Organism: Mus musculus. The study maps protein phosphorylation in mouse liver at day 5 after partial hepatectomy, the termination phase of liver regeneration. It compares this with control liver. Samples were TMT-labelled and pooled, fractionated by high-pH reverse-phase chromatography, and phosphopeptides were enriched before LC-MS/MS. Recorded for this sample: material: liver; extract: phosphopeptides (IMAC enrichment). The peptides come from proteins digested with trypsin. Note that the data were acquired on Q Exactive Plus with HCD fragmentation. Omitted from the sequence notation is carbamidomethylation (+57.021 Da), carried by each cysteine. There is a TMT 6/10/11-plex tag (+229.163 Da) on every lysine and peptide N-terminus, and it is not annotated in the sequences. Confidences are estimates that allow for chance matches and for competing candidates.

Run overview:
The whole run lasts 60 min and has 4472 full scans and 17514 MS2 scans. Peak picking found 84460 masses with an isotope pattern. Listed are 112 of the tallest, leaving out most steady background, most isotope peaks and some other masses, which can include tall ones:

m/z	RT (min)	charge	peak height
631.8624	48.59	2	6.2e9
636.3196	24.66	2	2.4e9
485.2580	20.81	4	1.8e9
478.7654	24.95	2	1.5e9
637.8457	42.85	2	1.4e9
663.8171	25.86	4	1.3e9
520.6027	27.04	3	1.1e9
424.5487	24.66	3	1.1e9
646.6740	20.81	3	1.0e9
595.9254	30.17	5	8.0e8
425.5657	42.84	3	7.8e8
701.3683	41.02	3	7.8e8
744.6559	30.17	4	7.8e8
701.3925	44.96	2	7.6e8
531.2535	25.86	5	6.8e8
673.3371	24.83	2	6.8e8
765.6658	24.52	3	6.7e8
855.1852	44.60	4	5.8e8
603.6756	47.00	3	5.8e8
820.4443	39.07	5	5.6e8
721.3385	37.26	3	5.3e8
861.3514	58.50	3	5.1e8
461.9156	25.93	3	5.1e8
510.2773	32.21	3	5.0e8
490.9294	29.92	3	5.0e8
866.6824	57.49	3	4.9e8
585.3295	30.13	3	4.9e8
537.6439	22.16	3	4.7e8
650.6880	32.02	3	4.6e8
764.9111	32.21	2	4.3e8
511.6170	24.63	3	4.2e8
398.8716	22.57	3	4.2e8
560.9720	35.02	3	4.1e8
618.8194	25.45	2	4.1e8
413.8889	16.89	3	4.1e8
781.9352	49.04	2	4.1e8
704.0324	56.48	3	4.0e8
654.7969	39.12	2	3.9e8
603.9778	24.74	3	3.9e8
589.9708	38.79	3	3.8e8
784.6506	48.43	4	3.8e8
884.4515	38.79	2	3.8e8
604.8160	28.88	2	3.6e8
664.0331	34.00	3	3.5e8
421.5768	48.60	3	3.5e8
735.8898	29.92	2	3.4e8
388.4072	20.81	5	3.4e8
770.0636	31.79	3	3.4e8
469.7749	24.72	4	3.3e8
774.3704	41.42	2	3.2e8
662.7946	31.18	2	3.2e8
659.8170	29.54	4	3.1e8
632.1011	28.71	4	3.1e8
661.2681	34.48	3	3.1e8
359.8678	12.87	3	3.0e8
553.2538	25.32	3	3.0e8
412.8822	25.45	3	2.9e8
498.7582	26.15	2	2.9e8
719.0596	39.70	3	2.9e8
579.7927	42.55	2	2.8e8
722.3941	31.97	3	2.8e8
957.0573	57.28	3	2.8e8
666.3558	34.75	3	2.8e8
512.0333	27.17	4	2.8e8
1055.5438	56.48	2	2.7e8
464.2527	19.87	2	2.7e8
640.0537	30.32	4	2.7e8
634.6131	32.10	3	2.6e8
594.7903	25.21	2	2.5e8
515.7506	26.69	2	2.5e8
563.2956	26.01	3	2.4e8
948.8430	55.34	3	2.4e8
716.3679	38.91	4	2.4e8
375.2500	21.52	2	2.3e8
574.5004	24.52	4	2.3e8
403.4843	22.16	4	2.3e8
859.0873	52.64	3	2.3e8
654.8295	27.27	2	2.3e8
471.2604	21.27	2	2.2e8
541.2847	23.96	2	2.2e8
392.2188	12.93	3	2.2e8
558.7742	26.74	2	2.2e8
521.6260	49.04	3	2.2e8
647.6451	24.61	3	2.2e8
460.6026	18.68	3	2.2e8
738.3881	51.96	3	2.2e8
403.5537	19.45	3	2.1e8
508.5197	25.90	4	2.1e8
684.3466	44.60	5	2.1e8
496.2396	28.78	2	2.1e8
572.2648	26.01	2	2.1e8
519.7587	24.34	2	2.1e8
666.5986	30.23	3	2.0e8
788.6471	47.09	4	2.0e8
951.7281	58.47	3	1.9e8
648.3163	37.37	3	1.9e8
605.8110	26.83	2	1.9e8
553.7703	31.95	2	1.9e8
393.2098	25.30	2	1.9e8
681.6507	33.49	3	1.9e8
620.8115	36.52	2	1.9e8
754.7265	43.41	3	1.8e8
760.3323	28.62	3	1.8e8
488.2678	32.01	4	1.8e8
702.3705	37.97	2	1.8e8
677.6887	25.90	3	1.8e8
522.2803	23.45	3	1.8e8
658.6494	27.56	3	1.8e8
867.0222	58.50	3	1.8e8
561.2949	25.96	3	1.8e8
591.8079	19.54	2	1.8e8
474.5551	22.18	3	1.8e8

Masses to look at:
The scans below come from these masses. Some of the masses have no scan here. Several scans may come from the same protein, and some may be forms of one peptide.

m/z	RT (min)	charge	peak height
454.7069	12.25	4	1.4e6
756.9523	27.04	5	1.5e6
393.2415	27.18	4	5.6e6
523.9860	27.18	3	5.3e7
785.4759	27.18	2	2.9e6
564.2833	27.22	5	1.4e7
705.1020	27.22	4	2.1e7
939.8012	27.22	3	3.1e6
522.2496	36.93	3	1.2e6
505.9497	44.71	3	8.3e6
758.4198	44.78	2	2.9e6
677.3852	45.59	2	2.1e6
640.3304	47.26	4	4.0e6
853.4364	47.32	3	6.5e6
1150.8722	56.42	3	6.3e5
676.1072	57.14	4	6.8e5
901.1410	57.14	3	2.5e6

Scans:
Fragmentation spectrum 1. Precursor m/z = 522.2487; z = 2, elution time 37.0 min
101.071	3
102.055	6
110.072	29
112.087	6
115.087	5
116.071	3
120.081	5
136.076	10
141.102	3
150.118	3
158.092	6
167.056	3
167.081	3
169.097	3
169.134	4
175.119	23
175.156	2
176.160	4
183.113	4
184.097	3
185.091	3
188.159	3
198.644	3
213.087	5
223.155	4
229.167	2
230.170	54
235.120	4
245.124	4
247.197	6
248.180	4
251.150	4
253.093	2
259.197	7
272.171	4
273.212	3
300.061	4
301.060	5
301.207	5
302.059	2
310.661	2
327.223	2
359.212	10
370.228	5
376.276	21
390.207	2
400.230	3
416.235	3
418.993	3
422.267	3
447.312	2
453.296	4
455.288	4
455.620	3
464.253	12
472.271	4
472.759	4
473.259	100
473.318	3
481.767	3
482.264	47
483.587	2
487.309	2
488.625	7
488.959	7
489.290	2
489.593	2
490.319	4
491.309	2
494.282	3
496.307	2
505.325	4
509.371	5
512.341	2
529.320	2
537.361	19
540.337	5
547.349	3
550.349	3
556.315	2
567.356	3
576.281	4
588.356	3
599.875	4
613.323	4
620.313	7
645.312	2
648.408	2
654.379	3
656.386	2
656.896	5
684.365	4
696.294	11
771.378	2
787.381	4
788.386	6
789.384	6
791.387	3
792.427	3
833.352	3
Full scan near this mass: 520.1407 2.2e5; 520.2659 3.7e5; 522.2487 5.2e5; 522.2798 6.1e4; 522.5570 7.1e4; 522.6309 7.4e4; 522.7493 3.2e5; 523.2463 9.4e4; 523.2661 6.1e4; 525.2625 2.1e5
Peak assignments: y_1+ 175.119, y_4+ 390.207, y_5+ 576.281, b_1+ 301.207, y_1-NH3+ 158.092, y_2-NH3+ 245.124, y_6-H3PO4+ 645.312, b_2-H3PO4+ 370.228, b_3-H3PO4+ 556.315, b_4-H3PO4+ 613.323, b_5-H3PO4+ 684.365, a_1+ 273.212, precursor-H3PO4++ 473.259, imm(R-NH3) 112.087, whole tag 230.170
Peptide call: AS[+79.9663]WGASR
ID confidence: 95%

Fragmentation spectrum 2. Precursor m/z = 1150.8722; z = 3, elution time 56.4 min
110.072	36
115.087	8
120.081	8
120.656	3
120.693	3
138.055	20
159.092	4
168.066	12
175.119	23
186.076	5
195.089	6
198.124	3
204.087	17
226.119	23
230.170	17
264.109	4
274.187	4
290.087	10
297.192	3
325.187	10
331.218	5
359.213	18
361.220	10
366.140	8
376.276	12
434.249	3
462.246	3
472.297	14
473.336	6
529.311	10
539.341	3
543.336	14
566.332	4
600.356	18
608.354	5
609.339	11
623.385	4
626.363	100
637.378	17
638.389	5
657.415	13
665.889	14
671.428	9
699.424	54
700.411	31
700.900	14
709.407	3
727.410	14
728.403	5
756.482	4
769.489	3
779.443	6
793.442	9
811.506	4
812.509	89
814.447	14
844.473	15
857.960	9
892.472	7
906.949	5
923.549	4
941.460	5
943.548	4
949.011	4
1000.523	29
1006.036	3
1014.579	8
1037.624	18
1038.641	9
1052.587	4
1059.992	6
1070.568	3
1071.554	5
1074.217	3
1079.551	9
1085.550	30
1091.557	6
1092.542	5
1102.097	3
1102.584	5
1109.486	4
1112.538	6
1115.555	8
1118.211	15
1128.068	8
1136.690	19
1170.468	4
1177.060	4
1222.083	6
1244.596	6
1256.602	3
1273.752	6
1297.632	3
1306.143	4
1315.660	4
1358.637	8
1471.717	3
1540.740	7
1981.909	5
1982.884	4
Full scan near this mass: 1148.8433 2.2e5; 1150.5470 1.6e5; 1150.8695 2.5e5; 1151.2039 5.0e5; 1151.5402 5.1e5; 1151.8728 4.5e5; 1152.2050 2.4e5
Peak assignments: y_1+ 175.119, y_2+ 274.187, y_3+ 361.220, y_5+ 529.311, y_6+ 626.363, y_7+ 727.410, y_8+ 814.447, y_9+ 1000.523, y_10+ 1115.555, y_11+ 1244.596, y_12+ 1358.637, y_13+ 1471.717, b_1+ 359.213, b_2+ 472.297, b_3+ 543.336, b_4+ 600.356, b_5+ 699.424, b_6+ 812.509, b_8+ 1037.624, b_9+ 1136.690, b_10+ 1273.752, b_10++ 637.378, b_11++ 665.889, b_14++ 906.949, y_6-H2O+ 608.354, y_6-NH3+ 609.339, y_7-H2O+ 709.407, y_14-H3PO4+ 1540.740, b_13-H3PO4++ 793.442, b_14-H3PO4++ 857.960, b_15-H3PO4++ 941.460, b_19-H3PO4++ 1177.060, a_1+ 331.218, a_5+ 671.428, precursor-H3PO4+++ 1118.211, HG internal 195.089, PQ-CO internal 198.124, PQ internal 226.119, PQV internal 325.187, PQVH internal 462.246, imm(H) 110.072, imm(W) 159.092, whole tag 230.170
Peptide call: ELAGVLPQVHGS[+79.9663]WES[+79.9663]LNEDWSTPPASVR
ID confidence: 99%

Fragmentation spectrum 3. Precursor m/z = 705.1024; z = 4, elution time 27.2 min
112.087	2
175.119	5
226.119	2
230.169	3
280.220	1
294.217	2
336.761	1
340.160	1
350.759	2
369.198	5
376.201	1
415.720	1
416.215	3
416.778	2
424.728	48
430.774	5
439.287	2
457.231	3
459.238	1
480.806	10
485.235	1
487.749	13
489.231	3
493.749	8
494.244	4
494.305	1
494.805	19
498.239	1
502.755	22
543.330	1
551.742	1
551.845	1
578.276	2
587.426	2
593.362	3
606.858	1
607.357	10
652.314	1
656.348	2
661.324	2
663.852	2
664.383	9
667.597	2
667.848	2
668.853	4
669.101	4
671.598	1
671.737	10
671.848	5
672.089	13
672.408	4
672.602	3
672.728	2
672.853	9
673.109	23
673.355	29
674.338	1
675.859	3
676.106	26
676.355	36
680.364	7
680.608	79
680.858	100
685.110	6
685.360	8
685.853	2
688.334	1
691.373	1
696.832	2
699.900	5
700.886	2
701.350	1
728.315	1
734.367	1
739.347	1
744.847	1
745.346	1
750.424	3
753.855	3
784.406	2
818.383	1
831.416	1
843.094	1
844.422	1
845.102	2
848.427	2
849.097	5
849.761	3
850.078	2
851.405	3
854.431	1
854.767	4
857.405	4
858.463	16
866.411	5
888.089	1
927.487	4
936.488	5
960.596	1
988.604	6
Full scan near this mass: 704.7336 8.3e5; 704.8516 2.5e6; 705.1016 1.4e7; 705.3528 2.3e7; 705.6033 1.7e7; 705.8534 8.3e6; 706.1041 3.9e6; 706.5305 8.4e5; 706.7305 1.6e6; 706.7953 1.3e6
Peak assignments: y_1+ 175.119, y_3+ 369.198, y_4+ 498.239, y_6++ 376.201, y_7++ 424.728, y_9++ 551.742, b_1+ 587.426, b_1++ 294.217, b_2++ 350.759, b_3++ 430.774, b_4+ 988.604, b_4++ 494.805, b_5++ 543.330, b_6++ 607.357, b_7++ 664.383, b_8++ 699.900, b_9++ 750.424, b_11++ 858.463, y_6-NH3+ 734.367, y_7-NH3+ 831.416, y_7-H2O++ 415.720, y_7-NH3++ 416.215, y_8-H3PO4++ 459.238, y_9-H3PO4++ 502.755, y_13-H3PO4++ 696.832, y_14-H3PO4++ 753.855, y_16-H3PO4++ 866.411, b_13-H3PO4++ 936.488, precursor-H3PO4++++ 680.608, PQN internal 340.160, PPREHG internal 674.338, imm(R-NH3) 112.087, whole tag 230.169, precursor-H3PO4++++ isotope 680.858
Peptide call: KLCQPQNATTDSS[+79.9663]PPREHGR
ID confidence: 95%

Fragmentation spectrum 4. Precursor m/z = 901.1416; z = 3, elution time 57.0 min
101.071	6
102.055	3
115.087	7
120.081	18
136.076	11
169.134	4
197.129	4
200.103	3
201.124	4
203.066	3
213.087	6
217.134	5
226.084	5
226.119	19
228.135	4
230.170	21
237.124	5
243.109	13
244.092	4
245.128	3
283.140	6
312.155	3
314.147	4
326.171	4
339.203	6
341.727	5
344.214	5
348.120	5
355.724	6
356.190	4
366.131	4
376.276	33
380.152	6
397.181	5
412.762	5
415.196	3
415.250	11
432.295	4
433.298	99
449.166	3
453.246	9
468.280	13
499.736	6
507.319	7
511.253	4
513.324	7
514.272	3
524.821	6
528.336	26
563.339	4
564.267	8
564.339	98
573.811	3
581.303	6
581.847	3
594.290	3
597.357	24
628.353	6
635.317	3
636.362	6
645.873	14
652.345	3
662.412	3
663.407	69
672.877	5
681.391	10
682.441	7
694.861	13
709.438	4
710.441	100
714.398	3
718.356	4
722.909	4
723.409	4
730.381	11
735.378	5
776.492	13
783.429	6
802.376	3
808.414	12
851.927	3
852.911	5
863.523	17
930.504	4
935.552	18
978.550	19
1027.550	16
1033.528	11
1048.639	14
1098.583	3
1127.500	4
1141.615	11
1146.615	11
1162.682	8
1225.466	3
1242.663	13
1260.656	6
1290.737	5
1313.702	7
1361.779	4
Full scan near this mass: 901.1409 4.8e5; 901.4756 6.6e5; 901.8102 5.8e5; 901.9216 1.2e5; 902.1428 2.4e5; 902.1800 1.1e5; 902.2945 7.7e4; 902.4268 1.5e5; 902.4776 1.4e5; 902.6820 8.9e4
Peak assignments: y_1+ 376.276, y_2+ 433.298, y_3+ 564.339, y_4+ 663.407, y_5+ 776.492, y_6+ 863.523, y_7+ 978.550, y_8+ 1141.615, y_9+ 1242.663, y_10+ 1313.702, b_1+ 344.214, b_2+ 415.250, b_3+ 528.336, b_5+ 808.414, b_7+ 1033.528, b_8+ 1146.615, b_9+ 1260.656, b_4-H3PO4+ 597.357, b_5-H3PO4+ 710.441, b_7-H3PO4+ 935.552, b_8-H3PO4+ 1048.639, b_9-H3PO4+ 1162.682, b_10-H3PO4+ 1290.737, b_11-H3PO4+ 1361.779, QA internal 200.103, SL internal 201.124, DS internal 203.066, PQ internal 226.119, LN internal 228.135, NQ internal 243.109, NQA internal 314.147, LPQ internal 339.203, YDS-H2O internal 348.120, QLN internal 356.190, YDS internal 366.131, NQAT internal 415.196, PQLN internal 453.246, PQLNQ internal 581.303, PQLNQA internal 652.345, imm(Q) 101.071, imm(Y) 136.076, whole tag 230.170
Peptide call: NAIS[+79.9663]LPQLNQATYDSLVMGK
ID confidence: 99%

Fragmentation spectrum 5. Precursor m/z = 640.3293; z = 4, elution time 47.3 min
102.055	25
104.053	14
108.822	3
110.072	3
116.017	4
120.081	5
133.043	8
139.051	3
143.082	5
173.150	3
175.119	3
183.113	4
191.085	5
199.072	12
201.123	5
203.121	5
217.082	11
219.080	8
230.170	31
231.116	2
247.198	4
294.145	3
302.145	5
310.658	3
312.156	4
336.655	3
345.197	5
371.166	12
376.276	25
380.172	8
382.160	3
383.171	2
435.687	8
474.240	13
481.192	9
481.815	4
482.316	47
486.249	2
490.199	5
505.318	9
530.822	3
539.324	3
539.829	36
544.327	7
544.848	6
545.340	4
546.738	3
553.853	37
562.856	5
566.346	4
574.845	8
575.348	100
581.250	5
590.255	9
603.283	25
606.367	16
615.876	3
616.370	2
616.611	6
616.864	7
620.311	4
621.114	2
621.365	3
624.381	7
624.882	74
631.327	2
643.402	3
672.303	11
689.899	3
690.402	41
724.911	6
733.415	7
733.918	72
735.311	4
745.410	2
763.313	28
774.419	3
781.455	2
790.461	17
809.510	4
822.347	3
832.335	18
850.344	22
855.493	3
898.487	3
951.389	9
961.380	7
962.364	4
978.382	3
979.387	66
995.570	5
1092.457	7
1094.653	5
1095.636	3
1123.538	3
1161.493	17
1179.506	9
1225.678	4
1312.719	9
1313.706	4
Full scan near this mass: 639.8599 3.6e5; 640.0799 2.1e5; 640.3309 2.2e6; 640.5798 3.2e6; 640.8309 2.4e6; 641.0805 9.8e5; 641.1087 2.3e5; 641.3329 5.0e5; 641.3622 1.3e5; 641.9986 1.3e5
Peak assignments: y_1+ 376.276, y_2+ 505.318, y_3+ 606.367, y_4++ 482.316, y_5++ 539.829, y_6++ 575.348, y_7++ 624.882, y_8++ 690.402, y_9++ 733.918, y_10++ 790.461, b_1+ 345.197, b_2+ 474.240, b_3+ 603.283, b_4+ 763.313, b_5+ 850.344, b_6+ 979.387, b_8+ 1179.506, y_5-H2O++ 530.822, y_6-H2O++ 566.346, y_7-H2O++ 615.876, y_7-NH3++ 616.370, y_9-H2O++ 724.911, y_10-H2O++ 781.455, b_5-H2O+ 832.335, b_6-H2O+ 961.380, b_8-H2O+ 1161.493, a_5+ 822.347, a_6+ 951.389, LS-H2O internal 183.113, SM-CO internal 191.085, SE-H2O internal 199.072, LS internal 201.123, MV-CO internal 203.121, SE internal 217.082, SM internal 219.080, MV internal 231.116, CSEL internal 490.199, ADK internal 544.327, VADK internal 643.402, imm(E) 102.055, imm(M) 104.053, imm(C(cam)) 133.043, whole tag 230.170
Peptide call: DEECSELSMVADKTEK
ID confidence: 99%

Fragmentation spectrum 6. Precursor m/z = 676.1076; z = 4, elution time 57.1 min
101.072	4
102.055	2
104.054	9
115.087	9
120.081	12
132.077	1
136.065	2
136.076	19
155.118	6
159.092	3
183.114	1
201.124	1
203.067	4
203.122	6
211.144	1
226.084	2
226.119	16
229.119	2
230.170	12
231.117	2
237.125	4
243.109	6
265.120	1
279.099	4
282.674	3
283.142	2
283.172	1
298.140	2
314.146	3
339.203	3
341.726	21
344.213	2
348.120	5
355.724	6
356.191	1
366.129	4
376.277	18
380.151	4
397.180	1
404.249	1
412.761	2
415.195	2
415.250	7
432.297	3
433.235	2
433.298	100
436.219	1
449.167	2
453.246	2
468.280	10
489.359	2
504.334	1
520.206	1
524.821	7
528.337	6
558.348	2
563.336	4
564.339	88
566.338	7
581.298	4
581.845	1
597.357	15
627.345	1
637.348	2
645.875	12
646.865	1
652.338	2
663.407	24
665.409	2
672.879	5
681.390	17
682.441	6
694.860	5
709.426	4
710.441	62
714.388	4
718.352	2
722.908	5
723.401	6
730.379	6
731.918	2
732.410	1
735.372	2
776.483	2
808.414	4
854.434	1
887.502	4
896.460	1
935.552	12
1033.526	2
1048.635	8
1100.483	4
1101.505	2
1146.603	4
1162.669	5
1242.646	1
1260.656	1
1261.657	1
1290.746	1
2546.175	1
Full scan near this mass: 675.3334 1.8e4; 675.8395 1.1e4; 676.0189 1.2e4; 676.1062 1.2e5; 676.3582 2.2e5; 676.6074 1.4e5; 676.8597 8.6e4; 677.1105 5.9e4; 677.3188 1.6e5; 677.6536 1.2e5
Same neutral mass as scan 4, in a different charge state and at about the same time. The peaks in common include scan 4's b_8+, b_9+, y_1+, y_2+, y_3+, y_4+, y_5+ and y_9+.
Peak assignments: y_1+ 376.277, y_2+ 433.298, y_3+ 564.339, y_3++ 282.674, y_4+ 663.407, y_5+ 776.483, y_9+ 1242.646, b_1+ 344.213, b_2+ 415.250, b_3+ 528.337, b_5+ 808.414, b_7+ 1033.526, b_8+ 1146.603, b_9+ 1260.656, b_4-H3PO4+ 597.357, b_5-H3PO4+ 710.441, b_7-H3PO4+ 935.552, b_8-H3PO4+ 1048.635, b_9-H3PO4+ 1162.669, b_10-H3PO4+ 1290.746, SL-H2O internal 183.114, SL internal 201.124, DS internal 203.067, VM-CO internal 203.122, LP internal 211.144, PQ internal 226.119, VM internal 231.117, TY-CO internal 237.125, NQ internal 243.109, TY internal 265.120, YD internal 279.099, NQA internal 314.146, LPQ internal 339.203, YDS-H2O internal 348.120, QLN internal 356.191, YDS internal 366.129, NQAT internal 415.195, PQLN internal 453.246, PQLNQA internal 652.338, imm(Q) 101.072, imm(M) 104.054, imm(Y) 136.076, whole tag 230.170, b_9+ isotope 1261.657
Peptide call: NAIS[+79.9663]LPQLNQATYDSLVMGK
ID confidence: 99%

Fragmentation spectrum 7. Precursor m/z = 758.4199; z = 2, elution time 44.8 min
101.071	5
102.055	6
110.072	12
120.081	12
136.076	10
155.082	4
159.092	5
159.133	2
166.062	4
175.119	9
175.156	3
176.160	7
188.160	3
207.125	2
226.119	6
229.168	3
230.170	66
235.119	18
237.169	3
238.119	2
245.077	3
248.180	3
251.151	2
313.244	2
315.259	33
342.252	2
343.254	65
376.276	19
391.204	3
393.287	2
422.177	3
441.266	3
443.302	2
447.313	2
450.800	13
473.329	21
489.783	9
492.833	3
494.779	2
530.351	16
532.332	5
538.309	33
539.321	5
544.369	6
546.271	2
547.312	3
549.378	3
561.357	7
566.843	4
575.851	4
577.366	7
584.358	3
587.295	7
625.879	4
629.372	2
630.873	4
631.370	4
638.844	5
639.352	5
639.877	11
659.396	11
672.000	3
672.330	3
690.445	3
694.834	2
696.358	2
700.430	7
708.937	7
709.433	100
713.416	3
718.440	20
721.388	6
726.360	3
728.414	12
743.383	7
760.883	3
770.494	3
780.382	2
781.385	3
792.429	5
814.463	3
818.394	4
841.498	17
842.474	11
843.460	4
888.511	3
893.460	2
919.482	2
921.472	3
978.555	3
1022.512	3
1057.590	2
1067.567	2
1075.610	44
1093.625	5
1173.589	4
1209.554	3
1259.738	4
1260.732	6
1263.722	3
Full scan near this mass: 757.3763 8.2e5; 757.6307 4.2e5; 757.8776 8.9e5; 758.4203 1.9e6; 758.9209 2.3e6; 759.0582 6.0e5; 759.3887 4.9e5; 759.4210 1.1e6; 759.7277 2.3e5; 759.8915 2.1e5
Peak assignments: y_1+ 376.276, y_2+ 473.329, y_3+ 530.351, y_4+ 659.396, y_8+ 1173.589, y_8++ 587.295, b_1+ 343.254, b_3+ 577.366, b_4+ 690.445, y_5-H3PO4+ 728.414, y_6-H3PO4+ 841.498, y_6-H2O+ 921.472, y_7-H3PO4+ 978.555, y_7-H3PO4++ 489.783, y_8-H3PO4+ 1075.610, y_8-H3PO4++ 538.309, b_6-H3PO4+ 888.511, a_1+ 315.259, a_3+ 549.378, precursor-H3PO4++ 709.433, GP internal 155.082, PH-CO internal 207.125, PH internal 235.119, HL internal 251.151, imm(E) 102.055, imm(H) 110.072, whole tag 230.170
Peptide call: IPHLS[+79.9663]EGPK
ID confidence: 99%

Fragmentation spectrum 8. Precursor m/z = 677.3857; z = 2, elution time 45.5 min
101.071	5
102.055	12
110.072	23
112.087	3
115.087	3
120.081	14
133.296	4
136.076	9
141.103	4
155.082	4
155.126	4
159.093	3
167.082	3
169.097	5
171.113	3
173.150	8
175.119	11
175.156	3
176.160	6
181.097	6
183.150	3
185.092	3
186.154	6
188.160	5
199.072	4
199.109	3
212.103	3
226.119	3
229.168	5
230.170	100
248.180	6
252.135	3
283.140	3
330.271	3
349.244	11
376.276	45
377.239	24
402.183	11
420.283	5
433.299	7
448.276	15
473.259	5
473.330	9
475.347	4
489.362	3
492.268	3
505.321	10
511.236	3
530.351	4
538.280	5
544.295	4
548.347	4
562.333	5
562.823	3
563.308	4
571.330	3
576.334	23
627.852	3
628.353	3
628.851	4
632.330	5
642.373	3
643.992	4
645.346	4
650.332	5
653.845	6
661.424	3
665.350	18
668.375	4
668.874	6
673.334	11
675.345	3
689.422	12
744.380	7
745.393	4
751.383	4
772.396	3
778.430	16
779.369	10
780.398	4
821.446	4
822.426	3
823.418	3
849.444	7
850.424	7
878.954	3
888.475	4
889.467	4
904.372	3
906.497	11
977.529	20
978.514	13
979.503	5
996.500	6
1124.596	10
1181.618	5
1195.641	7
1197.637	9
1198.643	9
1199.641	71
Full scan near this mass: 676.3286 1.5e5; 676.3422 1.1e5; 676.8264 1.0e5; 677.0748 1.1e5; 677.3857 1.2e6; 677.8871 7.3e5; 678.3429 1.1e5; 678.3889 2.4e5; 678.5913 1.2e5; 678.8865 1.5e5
Peak assignments: y_1+ 376.276, y_2+ 505.321, y_3+ 665.350, y_4+ 778.430, y_5+ 906.497, y_6+ 977.529, b_1+ 377.239, b_2+ 448.276, b_3+ 576.334, b_4+ 689.422, b_5+ 849.444, y_5-H2O+ 888.475, y_5-NH3+ 889.467, a_1+ 349.244, a_2+ 420.283, a_4+ 661.424, precursor-H2O++ 668.375, precursor-NH3++ 668.874, QLC internal 402.183, imm(Q) 101.071, imm(E) 102.055, imm(F) 120.081, whole tag 230.170
Peptide call: FAQLCEK
ID confidence: 99%

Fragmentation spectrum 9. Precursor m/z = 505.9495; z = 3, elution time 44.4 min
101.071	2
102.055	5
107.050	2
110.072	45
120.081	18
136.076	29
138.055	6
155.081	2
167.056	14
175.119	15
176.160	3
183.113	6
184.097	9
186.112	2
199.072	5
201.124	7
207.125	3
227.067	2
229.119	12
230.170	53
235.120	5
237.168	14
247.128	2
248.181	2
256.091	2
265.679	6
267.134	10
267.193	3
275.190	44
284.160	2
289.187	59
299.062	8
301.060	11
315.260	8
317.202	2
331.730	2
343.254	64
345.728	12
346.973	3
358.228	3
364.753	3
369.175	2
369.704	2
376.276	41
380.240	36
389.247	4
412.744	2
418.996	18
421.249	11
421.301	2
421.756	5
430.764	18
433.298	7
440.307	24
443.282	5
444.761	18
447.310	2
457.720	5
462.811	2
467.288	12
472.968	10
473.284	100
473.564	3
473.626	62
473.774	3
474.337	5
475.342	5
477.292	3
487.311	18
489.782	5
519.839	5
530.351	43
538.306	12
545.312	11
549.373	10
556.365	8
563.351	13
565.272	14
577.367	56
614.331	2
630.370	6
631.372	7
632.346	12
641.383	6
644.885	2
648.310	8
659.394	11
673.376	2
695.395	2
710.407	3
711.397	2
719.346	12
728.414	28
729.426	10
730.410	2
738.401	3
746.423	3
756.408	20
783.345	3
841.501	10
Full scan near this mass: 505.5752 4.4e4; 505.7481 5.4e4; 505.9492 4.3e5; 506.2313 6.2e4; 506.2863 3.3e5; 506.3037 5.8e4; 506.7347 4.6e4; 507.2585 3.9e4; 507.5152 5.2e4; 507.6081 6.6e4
The same neutral mass as scan 7, in a different charge state and at about the same time. The peaks in common include that scan's b_1+, b_3+, y_1+, y_3+ and y_4+.
Peak assignments: y_1+ 376.276, y_2++ 237.168, y_3+ 530.351, y_3++ 265.679, y_4+ 659.394, b_1+ 343.254, b_2+ 440.307, b_3+ 577.367, b_3++ 289.187, b_4++ 345.728, y_4-H2O+ 641.383, y_5-H3PO4+ 728.414, y_6-H3PO4+ 841.501, y_6-H3PO4++ 421.249, y_7-H3PO4++ 489.782, y_8-H3PO4++ 538.306, b_5-H3PO4++ 380.240, b_6-H3PO4++ 444.761, a_1+ 315.260, a_3+ 549.373, GP internal 155.081, PH-CO internal 207.125, PH internal 235.120, imm(E) 102.055, imm(H) 110.072, whole tag 230.170
Peptide call: IPHLS[+79.9663]EGPK
ID confidence: 99%

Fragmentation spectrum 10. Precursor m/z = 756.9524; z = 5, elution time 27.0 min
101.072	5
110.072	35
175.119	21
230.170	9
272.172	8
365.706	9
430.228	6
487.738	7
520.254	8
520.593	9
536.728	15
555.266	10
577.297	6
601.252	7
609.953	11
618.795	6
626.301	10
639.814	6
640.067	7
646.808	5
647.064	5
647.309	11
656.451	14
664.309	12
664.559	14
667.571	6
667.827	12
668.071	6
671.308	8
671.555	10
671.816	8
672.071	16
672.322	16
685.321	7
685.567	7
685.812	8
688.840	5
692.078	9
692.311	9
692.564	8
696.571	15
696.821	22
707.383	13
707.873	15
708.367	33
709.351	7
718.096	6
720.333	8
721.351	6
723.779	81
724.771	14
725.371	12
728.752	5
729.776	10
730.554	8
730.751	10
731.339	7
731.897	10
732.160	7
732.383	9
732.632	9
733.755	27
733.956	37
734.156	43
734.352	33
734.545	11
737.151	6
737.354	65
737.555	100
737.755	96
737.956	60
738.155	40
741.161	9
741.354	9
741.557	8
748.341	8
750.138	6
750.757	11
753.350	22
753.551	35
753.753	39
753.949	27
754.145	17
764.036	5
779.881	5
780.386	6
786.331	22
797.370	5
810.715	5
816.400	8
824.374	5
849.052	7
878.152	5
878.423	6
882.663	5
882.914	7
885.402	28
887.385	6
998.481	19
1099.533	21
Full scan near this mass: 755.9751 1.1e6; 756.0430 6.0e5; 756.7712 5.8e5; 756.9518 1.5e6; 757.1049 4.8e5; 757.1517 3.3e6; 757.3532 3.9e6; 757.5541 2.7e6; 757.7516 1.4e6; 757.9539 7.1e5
Peak assignments: y_1+ 175.119, y_4+ 555.266, y_5+ 626.301, y_6+ 786.331, y_7+ 885.402, y_8+ 998.481, y_9+ 1099.533, y_10++ 618.795, y_11++ 647.309, b_4+ 741.354, b_7++ 536.728, b_8++ 601.252, b_9++ 779.881, b_9+++ 520.254, b_12+++ 609.953, b_19+++ 849.052, b_5-H3PO4++ 365.706, b_6-H3PO4++ 430.228, b_7-H3PO4++ 487.738, precursor-H3PO4^5 737.354, precursor-H2O^5 753.350, precursor-NH3^5 753.551, imm(Q) 101.072, imm(H) 110.072, whole tag 230.170, b_9+++ isotope 520.593, precursor-H3PO4^5 isotope 737.555, precursor-H3PO4^5 2nd isotope 737.755, precursor-H3PO4^5 3rd isotope 737.956, precursor-NH3^5 isotope 753.753, precursor-NH3^5 2nd isotope 753.949, precursor-NH3^5 3rd isotope 754.145, b_9++ isotope 780.386
Peptide call: S[+79.9663]TRSSEDEKPGDESSQQTGHTIVCAHQDR
ID confidence: 40%
Next best: ST[+79.9663]RSSEDEKPGDESSQQTGHTIVCAHQDR [20%]; STRS[+79.9663]SEDEKPGDESSQQTGHTIVCAHQDR [15%]; STRSS[+79.9663]EDEKPGDESSQQTGHTIVCAHQDR [15%]
Same sequence; the site is what is uncertain.

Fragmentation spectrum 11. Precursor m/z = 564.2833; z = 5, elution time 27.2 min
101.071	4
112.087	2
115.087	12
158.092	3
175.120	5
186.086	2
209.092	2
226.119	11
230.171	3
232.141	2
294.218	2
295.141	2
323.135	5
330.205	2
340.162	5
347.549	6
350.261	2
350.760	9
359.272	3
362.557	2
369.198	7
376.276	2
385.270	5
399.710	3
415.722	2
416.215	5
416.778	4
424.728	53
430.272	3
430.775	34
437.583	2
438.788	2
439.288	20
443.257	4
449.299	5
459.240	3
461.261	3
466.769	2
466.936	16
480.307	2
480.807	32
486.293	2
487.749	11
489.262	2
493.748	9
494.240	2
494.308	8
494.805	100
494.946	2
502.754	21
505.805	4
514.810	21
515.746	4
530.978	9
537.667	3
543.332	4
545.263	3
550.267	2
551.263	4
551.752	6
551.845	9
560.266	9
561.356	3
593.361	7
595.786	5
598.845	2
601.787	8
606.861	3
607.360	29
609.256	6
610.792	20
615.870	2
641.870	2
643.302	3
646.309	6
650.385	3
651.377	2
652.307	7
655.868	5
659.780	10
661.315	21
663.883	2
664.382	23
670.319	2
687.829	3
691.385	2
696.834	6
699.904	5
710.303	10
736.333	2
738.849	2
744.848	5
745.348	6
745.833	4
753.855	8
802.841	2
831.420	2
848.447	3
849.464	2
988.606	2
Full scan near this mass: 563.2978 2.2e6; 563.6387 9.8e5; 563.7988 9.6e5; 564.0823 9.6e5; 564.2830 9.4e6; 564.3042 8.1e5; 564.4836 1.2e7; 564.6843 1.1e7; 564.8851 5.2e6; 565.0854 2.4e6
The same neutral mass as scan 3, at another charge and at about the same time. Recurring here: that scan's b_4++, b_5++, b_6++, b_7++, b_8++, y_1+, y_3+ and y_7++.
Peak assignments: y_1+ 175.120, y_2+ 232.141, y_3+ 369.198, y_7+ 848.447, y_7++ 424.728, y_10++ 609.256, y_11++ 659.780, y_12++ 710.303, y_14++ 802.841, b_1++ 294.218, b_2++ 350.760, b_3++ 430.775, b_4+ 988.606, b_4++ 494.805, b_5++ 543.332, b_6++ 607.360, b_7++ 664.382, b_8++ 699.904, y_1-NH3+ 158.092, y_7-NH3+ 831.420, y_7-H2O++ 415.722, y_7-NH3++ 416.215, y_8-H3PO4++ 459.240, y_9-H3PO4++ 502.754, y_10-H3PO4++ 560.266, y_11-H3PO4++ 610.792, y_12-H3PO4++ 661.315, y_13-H3PO4++ 696.834, y_14-H3PO4++ 753.855, b_4-NH3++ 486.293, b_6-NH3++ 598.845, b_7-NH3++ 655.868, b_8-NH3++ 691.385, b_11-H2O++ 849.464, NA internal 186.086, QP internal 226.119, PQN internal 340.162, imm(Q) 101.071, imm(R-NH3) 112.087, whole tag 230.171
Peptide call: KLCQPQNATTDSS[+79.9663]PPREHGR
ID confidence: 95%

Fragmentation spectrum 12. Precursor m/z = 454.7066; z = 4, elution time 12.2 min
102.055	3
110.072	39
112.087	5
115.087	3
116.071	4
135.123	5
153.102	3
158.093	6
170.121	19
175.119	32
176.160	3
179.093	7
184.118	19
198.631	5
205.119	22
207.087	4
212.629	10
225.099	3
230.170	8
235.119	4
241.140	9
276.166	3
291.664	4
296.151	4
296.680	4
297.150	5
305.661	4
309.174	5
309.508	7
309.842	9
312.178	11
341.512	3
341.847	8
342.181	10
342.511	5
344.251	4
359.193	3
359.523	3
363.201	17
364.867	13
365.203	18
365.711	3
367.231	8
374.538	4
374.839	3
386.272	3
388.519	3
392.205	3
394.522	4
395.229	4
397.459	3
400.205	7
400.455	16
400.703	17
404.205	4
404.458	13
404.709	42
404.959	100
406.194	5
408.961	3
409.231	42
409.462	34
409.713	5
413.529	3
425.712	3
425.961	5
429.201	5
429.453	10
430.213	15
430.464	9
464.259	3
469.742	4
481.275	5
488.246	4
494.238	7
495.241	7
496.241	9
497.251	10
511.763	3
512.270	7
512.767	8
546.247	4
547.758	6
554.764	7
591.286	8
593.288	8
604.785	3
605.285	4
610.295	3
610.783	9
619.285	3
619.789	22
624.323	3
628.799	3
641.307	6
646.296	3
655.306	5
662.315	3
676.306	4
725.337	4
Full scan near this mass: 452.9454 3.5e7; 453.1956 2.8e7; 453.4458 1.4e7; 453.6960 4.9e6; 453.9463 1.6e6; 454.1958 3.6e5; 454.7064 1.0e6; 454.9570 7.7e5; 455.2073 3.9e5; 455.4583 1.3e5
Peak assignments: y_1+ 175.119, y_2+ 312.178, y_3+ 409.231, y_3++ 205.119, y_6+ 624.323, b_1+ 367.231, b_1++ 184.118, b_2++ 212.629, b_3+ 481.275, b_3++ 241.140, b_4++ 305.661, b_5+ 725.337, y_1-NH3+ 158.093, y_3-NH3+ 392.205, y_10-H3PO4++ 497.251, y_11-H3PO4++ 554.764, y_12-H3PO4++ 619.285, y_14-H3PO4++ 676.306, b_9-H3PO4++ 547.758, b_11-H3PO4++ 619.789, b_12-H3PO4++ 655.306, precursor-H3PO4++++ 430.213, imm(E) 102.055, imm(H) 110.072, imm(R-NH3) 112.087, whole tag 230.170, precursor-H3PO4++++ isotope 430.464
Peptide call: HGGEDGRSS[+79.9663]SGAPHR
ID confidence: 50%
Next best: HGGEDGRS[+79.9663]SSGAPHR [45%]
Same sequence; the site is what is uncertain.

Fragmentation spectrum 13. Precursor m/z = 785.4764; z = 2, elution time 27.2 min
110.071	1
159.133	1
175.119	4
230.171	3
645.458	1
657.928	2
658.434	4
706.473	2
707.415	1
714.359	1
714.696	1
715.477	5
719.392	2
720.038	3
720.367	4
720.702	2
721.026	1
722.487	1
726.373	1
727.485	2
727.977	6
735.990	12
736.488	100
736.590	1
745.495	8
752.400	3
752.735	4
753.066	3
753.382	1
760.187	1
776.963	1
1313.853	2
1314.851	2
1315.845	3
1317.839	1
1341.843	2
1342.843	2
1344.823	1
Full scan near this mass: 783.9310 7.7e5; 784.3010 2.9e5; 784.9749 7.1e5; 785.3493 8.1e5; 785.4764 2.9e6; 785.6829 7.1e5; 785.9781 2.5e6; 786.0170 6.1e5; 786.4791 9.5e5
Peak assignments: y_1+ 175.119, y_3+ 645.458, precursor-H3PO4++ 736.488, precursor-NH3++ 776.963, whole tag 230.171
Peptide call: NKGS[+79.9663]LKR
ID confidence: 90%

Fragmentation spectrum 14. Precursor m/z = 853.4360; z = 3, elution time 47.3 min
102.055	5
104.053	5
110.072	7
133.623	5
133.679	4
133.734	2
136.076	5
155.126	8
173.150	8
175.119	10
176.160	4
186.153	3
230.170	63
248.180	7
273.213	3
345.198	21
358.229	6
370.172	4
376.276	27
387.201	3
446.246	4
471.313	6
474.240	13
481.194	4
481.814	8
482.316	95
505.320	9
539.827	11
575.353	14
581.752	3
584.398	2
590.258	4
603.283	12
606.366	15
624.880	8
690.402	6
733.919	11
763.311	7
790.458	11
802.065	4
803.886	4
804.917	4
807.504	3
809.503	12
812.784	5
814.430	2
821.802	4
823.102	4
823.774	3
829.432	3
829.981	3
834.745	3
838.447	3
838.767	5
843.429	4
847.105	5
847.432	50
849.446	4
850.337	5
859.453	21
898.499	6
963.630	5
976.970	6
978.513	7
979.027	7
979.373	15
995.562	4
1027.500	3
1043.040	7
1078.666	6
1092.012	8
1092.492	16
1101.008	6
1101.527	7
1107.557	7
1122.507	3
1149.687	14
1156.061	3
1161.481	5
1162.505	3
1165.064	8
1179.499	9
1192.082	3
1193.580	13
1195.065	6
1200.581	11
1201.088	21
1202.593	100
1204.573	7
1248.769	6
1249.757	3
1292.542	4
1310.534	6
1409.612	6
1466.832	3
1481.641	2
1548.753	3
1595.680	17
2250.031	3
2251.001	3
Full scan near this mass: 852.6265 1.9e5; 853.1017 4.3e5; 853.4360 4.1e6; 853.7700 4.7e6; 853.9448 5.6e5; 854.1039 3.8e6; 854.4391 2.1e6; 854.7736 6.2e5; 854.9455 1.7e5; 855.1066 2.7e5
The same neutral mass as scan 5, at another charge and at about the same time. The peaks in common include scan 5's y_3+, y_4++, y_5++, y_6++, y_7++, y_8++, y_9++ and y_10++.
Peak assignments: y_1+ 376.276, y_2+ 505.320, y_3+ 606.366, y_4+ 963.630, y_4++ 482.316, y_5+ 1078.666, y_5++ 539.827, y_6+ 1149.687, y_6++ 575.353, y_7+ 1248.769, y_7++ 624.880, y_8++ 690.402, y_9+ 1466.832, y_9++ 733.919, y_10++ 790.458, y_12++ 898.499, y_13++ 978.513, y_14++ 1043.040, y_15++ 1107.557, b_1+ 345.198, b_2+ 474.240, b_3+ 603.283, b_4+ 763.311, b_5+ 850.337, b_6+ 979.373, b_8+ 1179.499, b_9+ 1310.534, b_10+ 1409.612, b_12+ 1595.680, b_13++ 976.970, b_14++ 1027.500, b_15++ 1092.012, b_8-H2O+ 1161.481, b_9-H2O+ 1292.542, a_2+ 446.246, precursor-H2O+++ 847.432, imm(E) 102.055, imm(M) 104.053, whole tag 230.170
Peptide call: DEECSELSMVADKTEK
ID confidence: 99%

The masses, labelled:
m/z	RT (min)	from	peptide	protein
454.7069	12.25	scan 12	HGGEDGRSS[+79.9663]SGAPHR (site uncertain)	Acbd5
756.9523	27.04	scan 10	S[+79.9663]TRSSEDEKPGDESSQQTGHTIVCAHQDR (site uncertain)	Acbd5
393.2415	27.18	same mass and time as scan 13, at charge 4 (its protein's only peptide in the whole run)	NKGS[+79.9663]LKR	Ptpn6 (rests on one peptide)
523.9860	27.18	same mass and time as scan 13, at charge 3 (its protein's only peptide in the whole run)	NKGS[+79.9663]LKR	Ptpn6 (rests on one peptide)
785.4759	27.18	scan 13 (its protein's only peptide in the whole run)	NKGS[+79.9663]LKR	Ptpn6 (rests on one peptide)
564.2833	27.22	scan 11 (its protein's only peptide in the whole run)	KLCQPQNATTDSS[+79.9663]PPREHGR	Ell (rests on one peptide)
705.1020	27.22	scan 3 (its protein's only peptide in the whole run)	KLCQPQNATTDSS[+79.9663]PPREHGR	Ell (rests on one peptide)
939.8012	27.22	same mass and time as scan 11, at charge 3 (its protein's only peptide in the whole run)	KLCQPQNATTDSS[+79.9663]PPREHGR	Ell (rests on one peptide)
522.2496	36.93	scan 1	AS[+79.9663]WGASR	Cdc42ep1
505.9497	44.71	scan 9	IPHLS[+79.9663]EGPK	Acbd5
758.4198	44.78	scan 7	IPHLS[+79.9663]EGPK	Acbd5
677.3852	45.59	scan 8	FAQLCEK	Mup1
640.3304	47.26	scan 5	DEECSELSMVADKTEK	Mup1 (or a close relative)
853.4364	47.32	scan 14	DEECSELSMVADKTEK	Mup1 (or a close relative)
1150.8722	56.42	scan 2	ELAGVLPQVHGS[+79.9663]WES[+79.9663]LNEDWSTPPASVR	Cdc42ep1
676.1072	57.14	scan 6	NAIS[+79.9663]LPQLNQATYDSLVMGK	Cdc42ep1
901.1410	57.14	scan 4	NAIS[+79.9663]LPQLNQATYDSLVMGK	Cdc42ep1

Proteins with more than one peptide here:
- Scans 1, 2, 4 and 6: 3 peptides of Cdc42 effector protein 1 (Cdc42ep1, Q91W92). These scans cover residues 118-137, 331-337 and 357-384 of its 409 residues.
- Scans 5, 8 and 14: 2 peptides of Major urinary protein 1 (Mup1, P11588). These scans cover residues 79-94 and 152-158 of its 180 residues. 1 of the peptides could also come from a close relative.
- Scans 7, 9, 10 and 12: 3 peptides of Acyl-CoA-binding domain-containing protein 5 (Acbd5, Q5XG73). These scans cover residues 249-277, 356-370 and 391-399 of its 508 residues.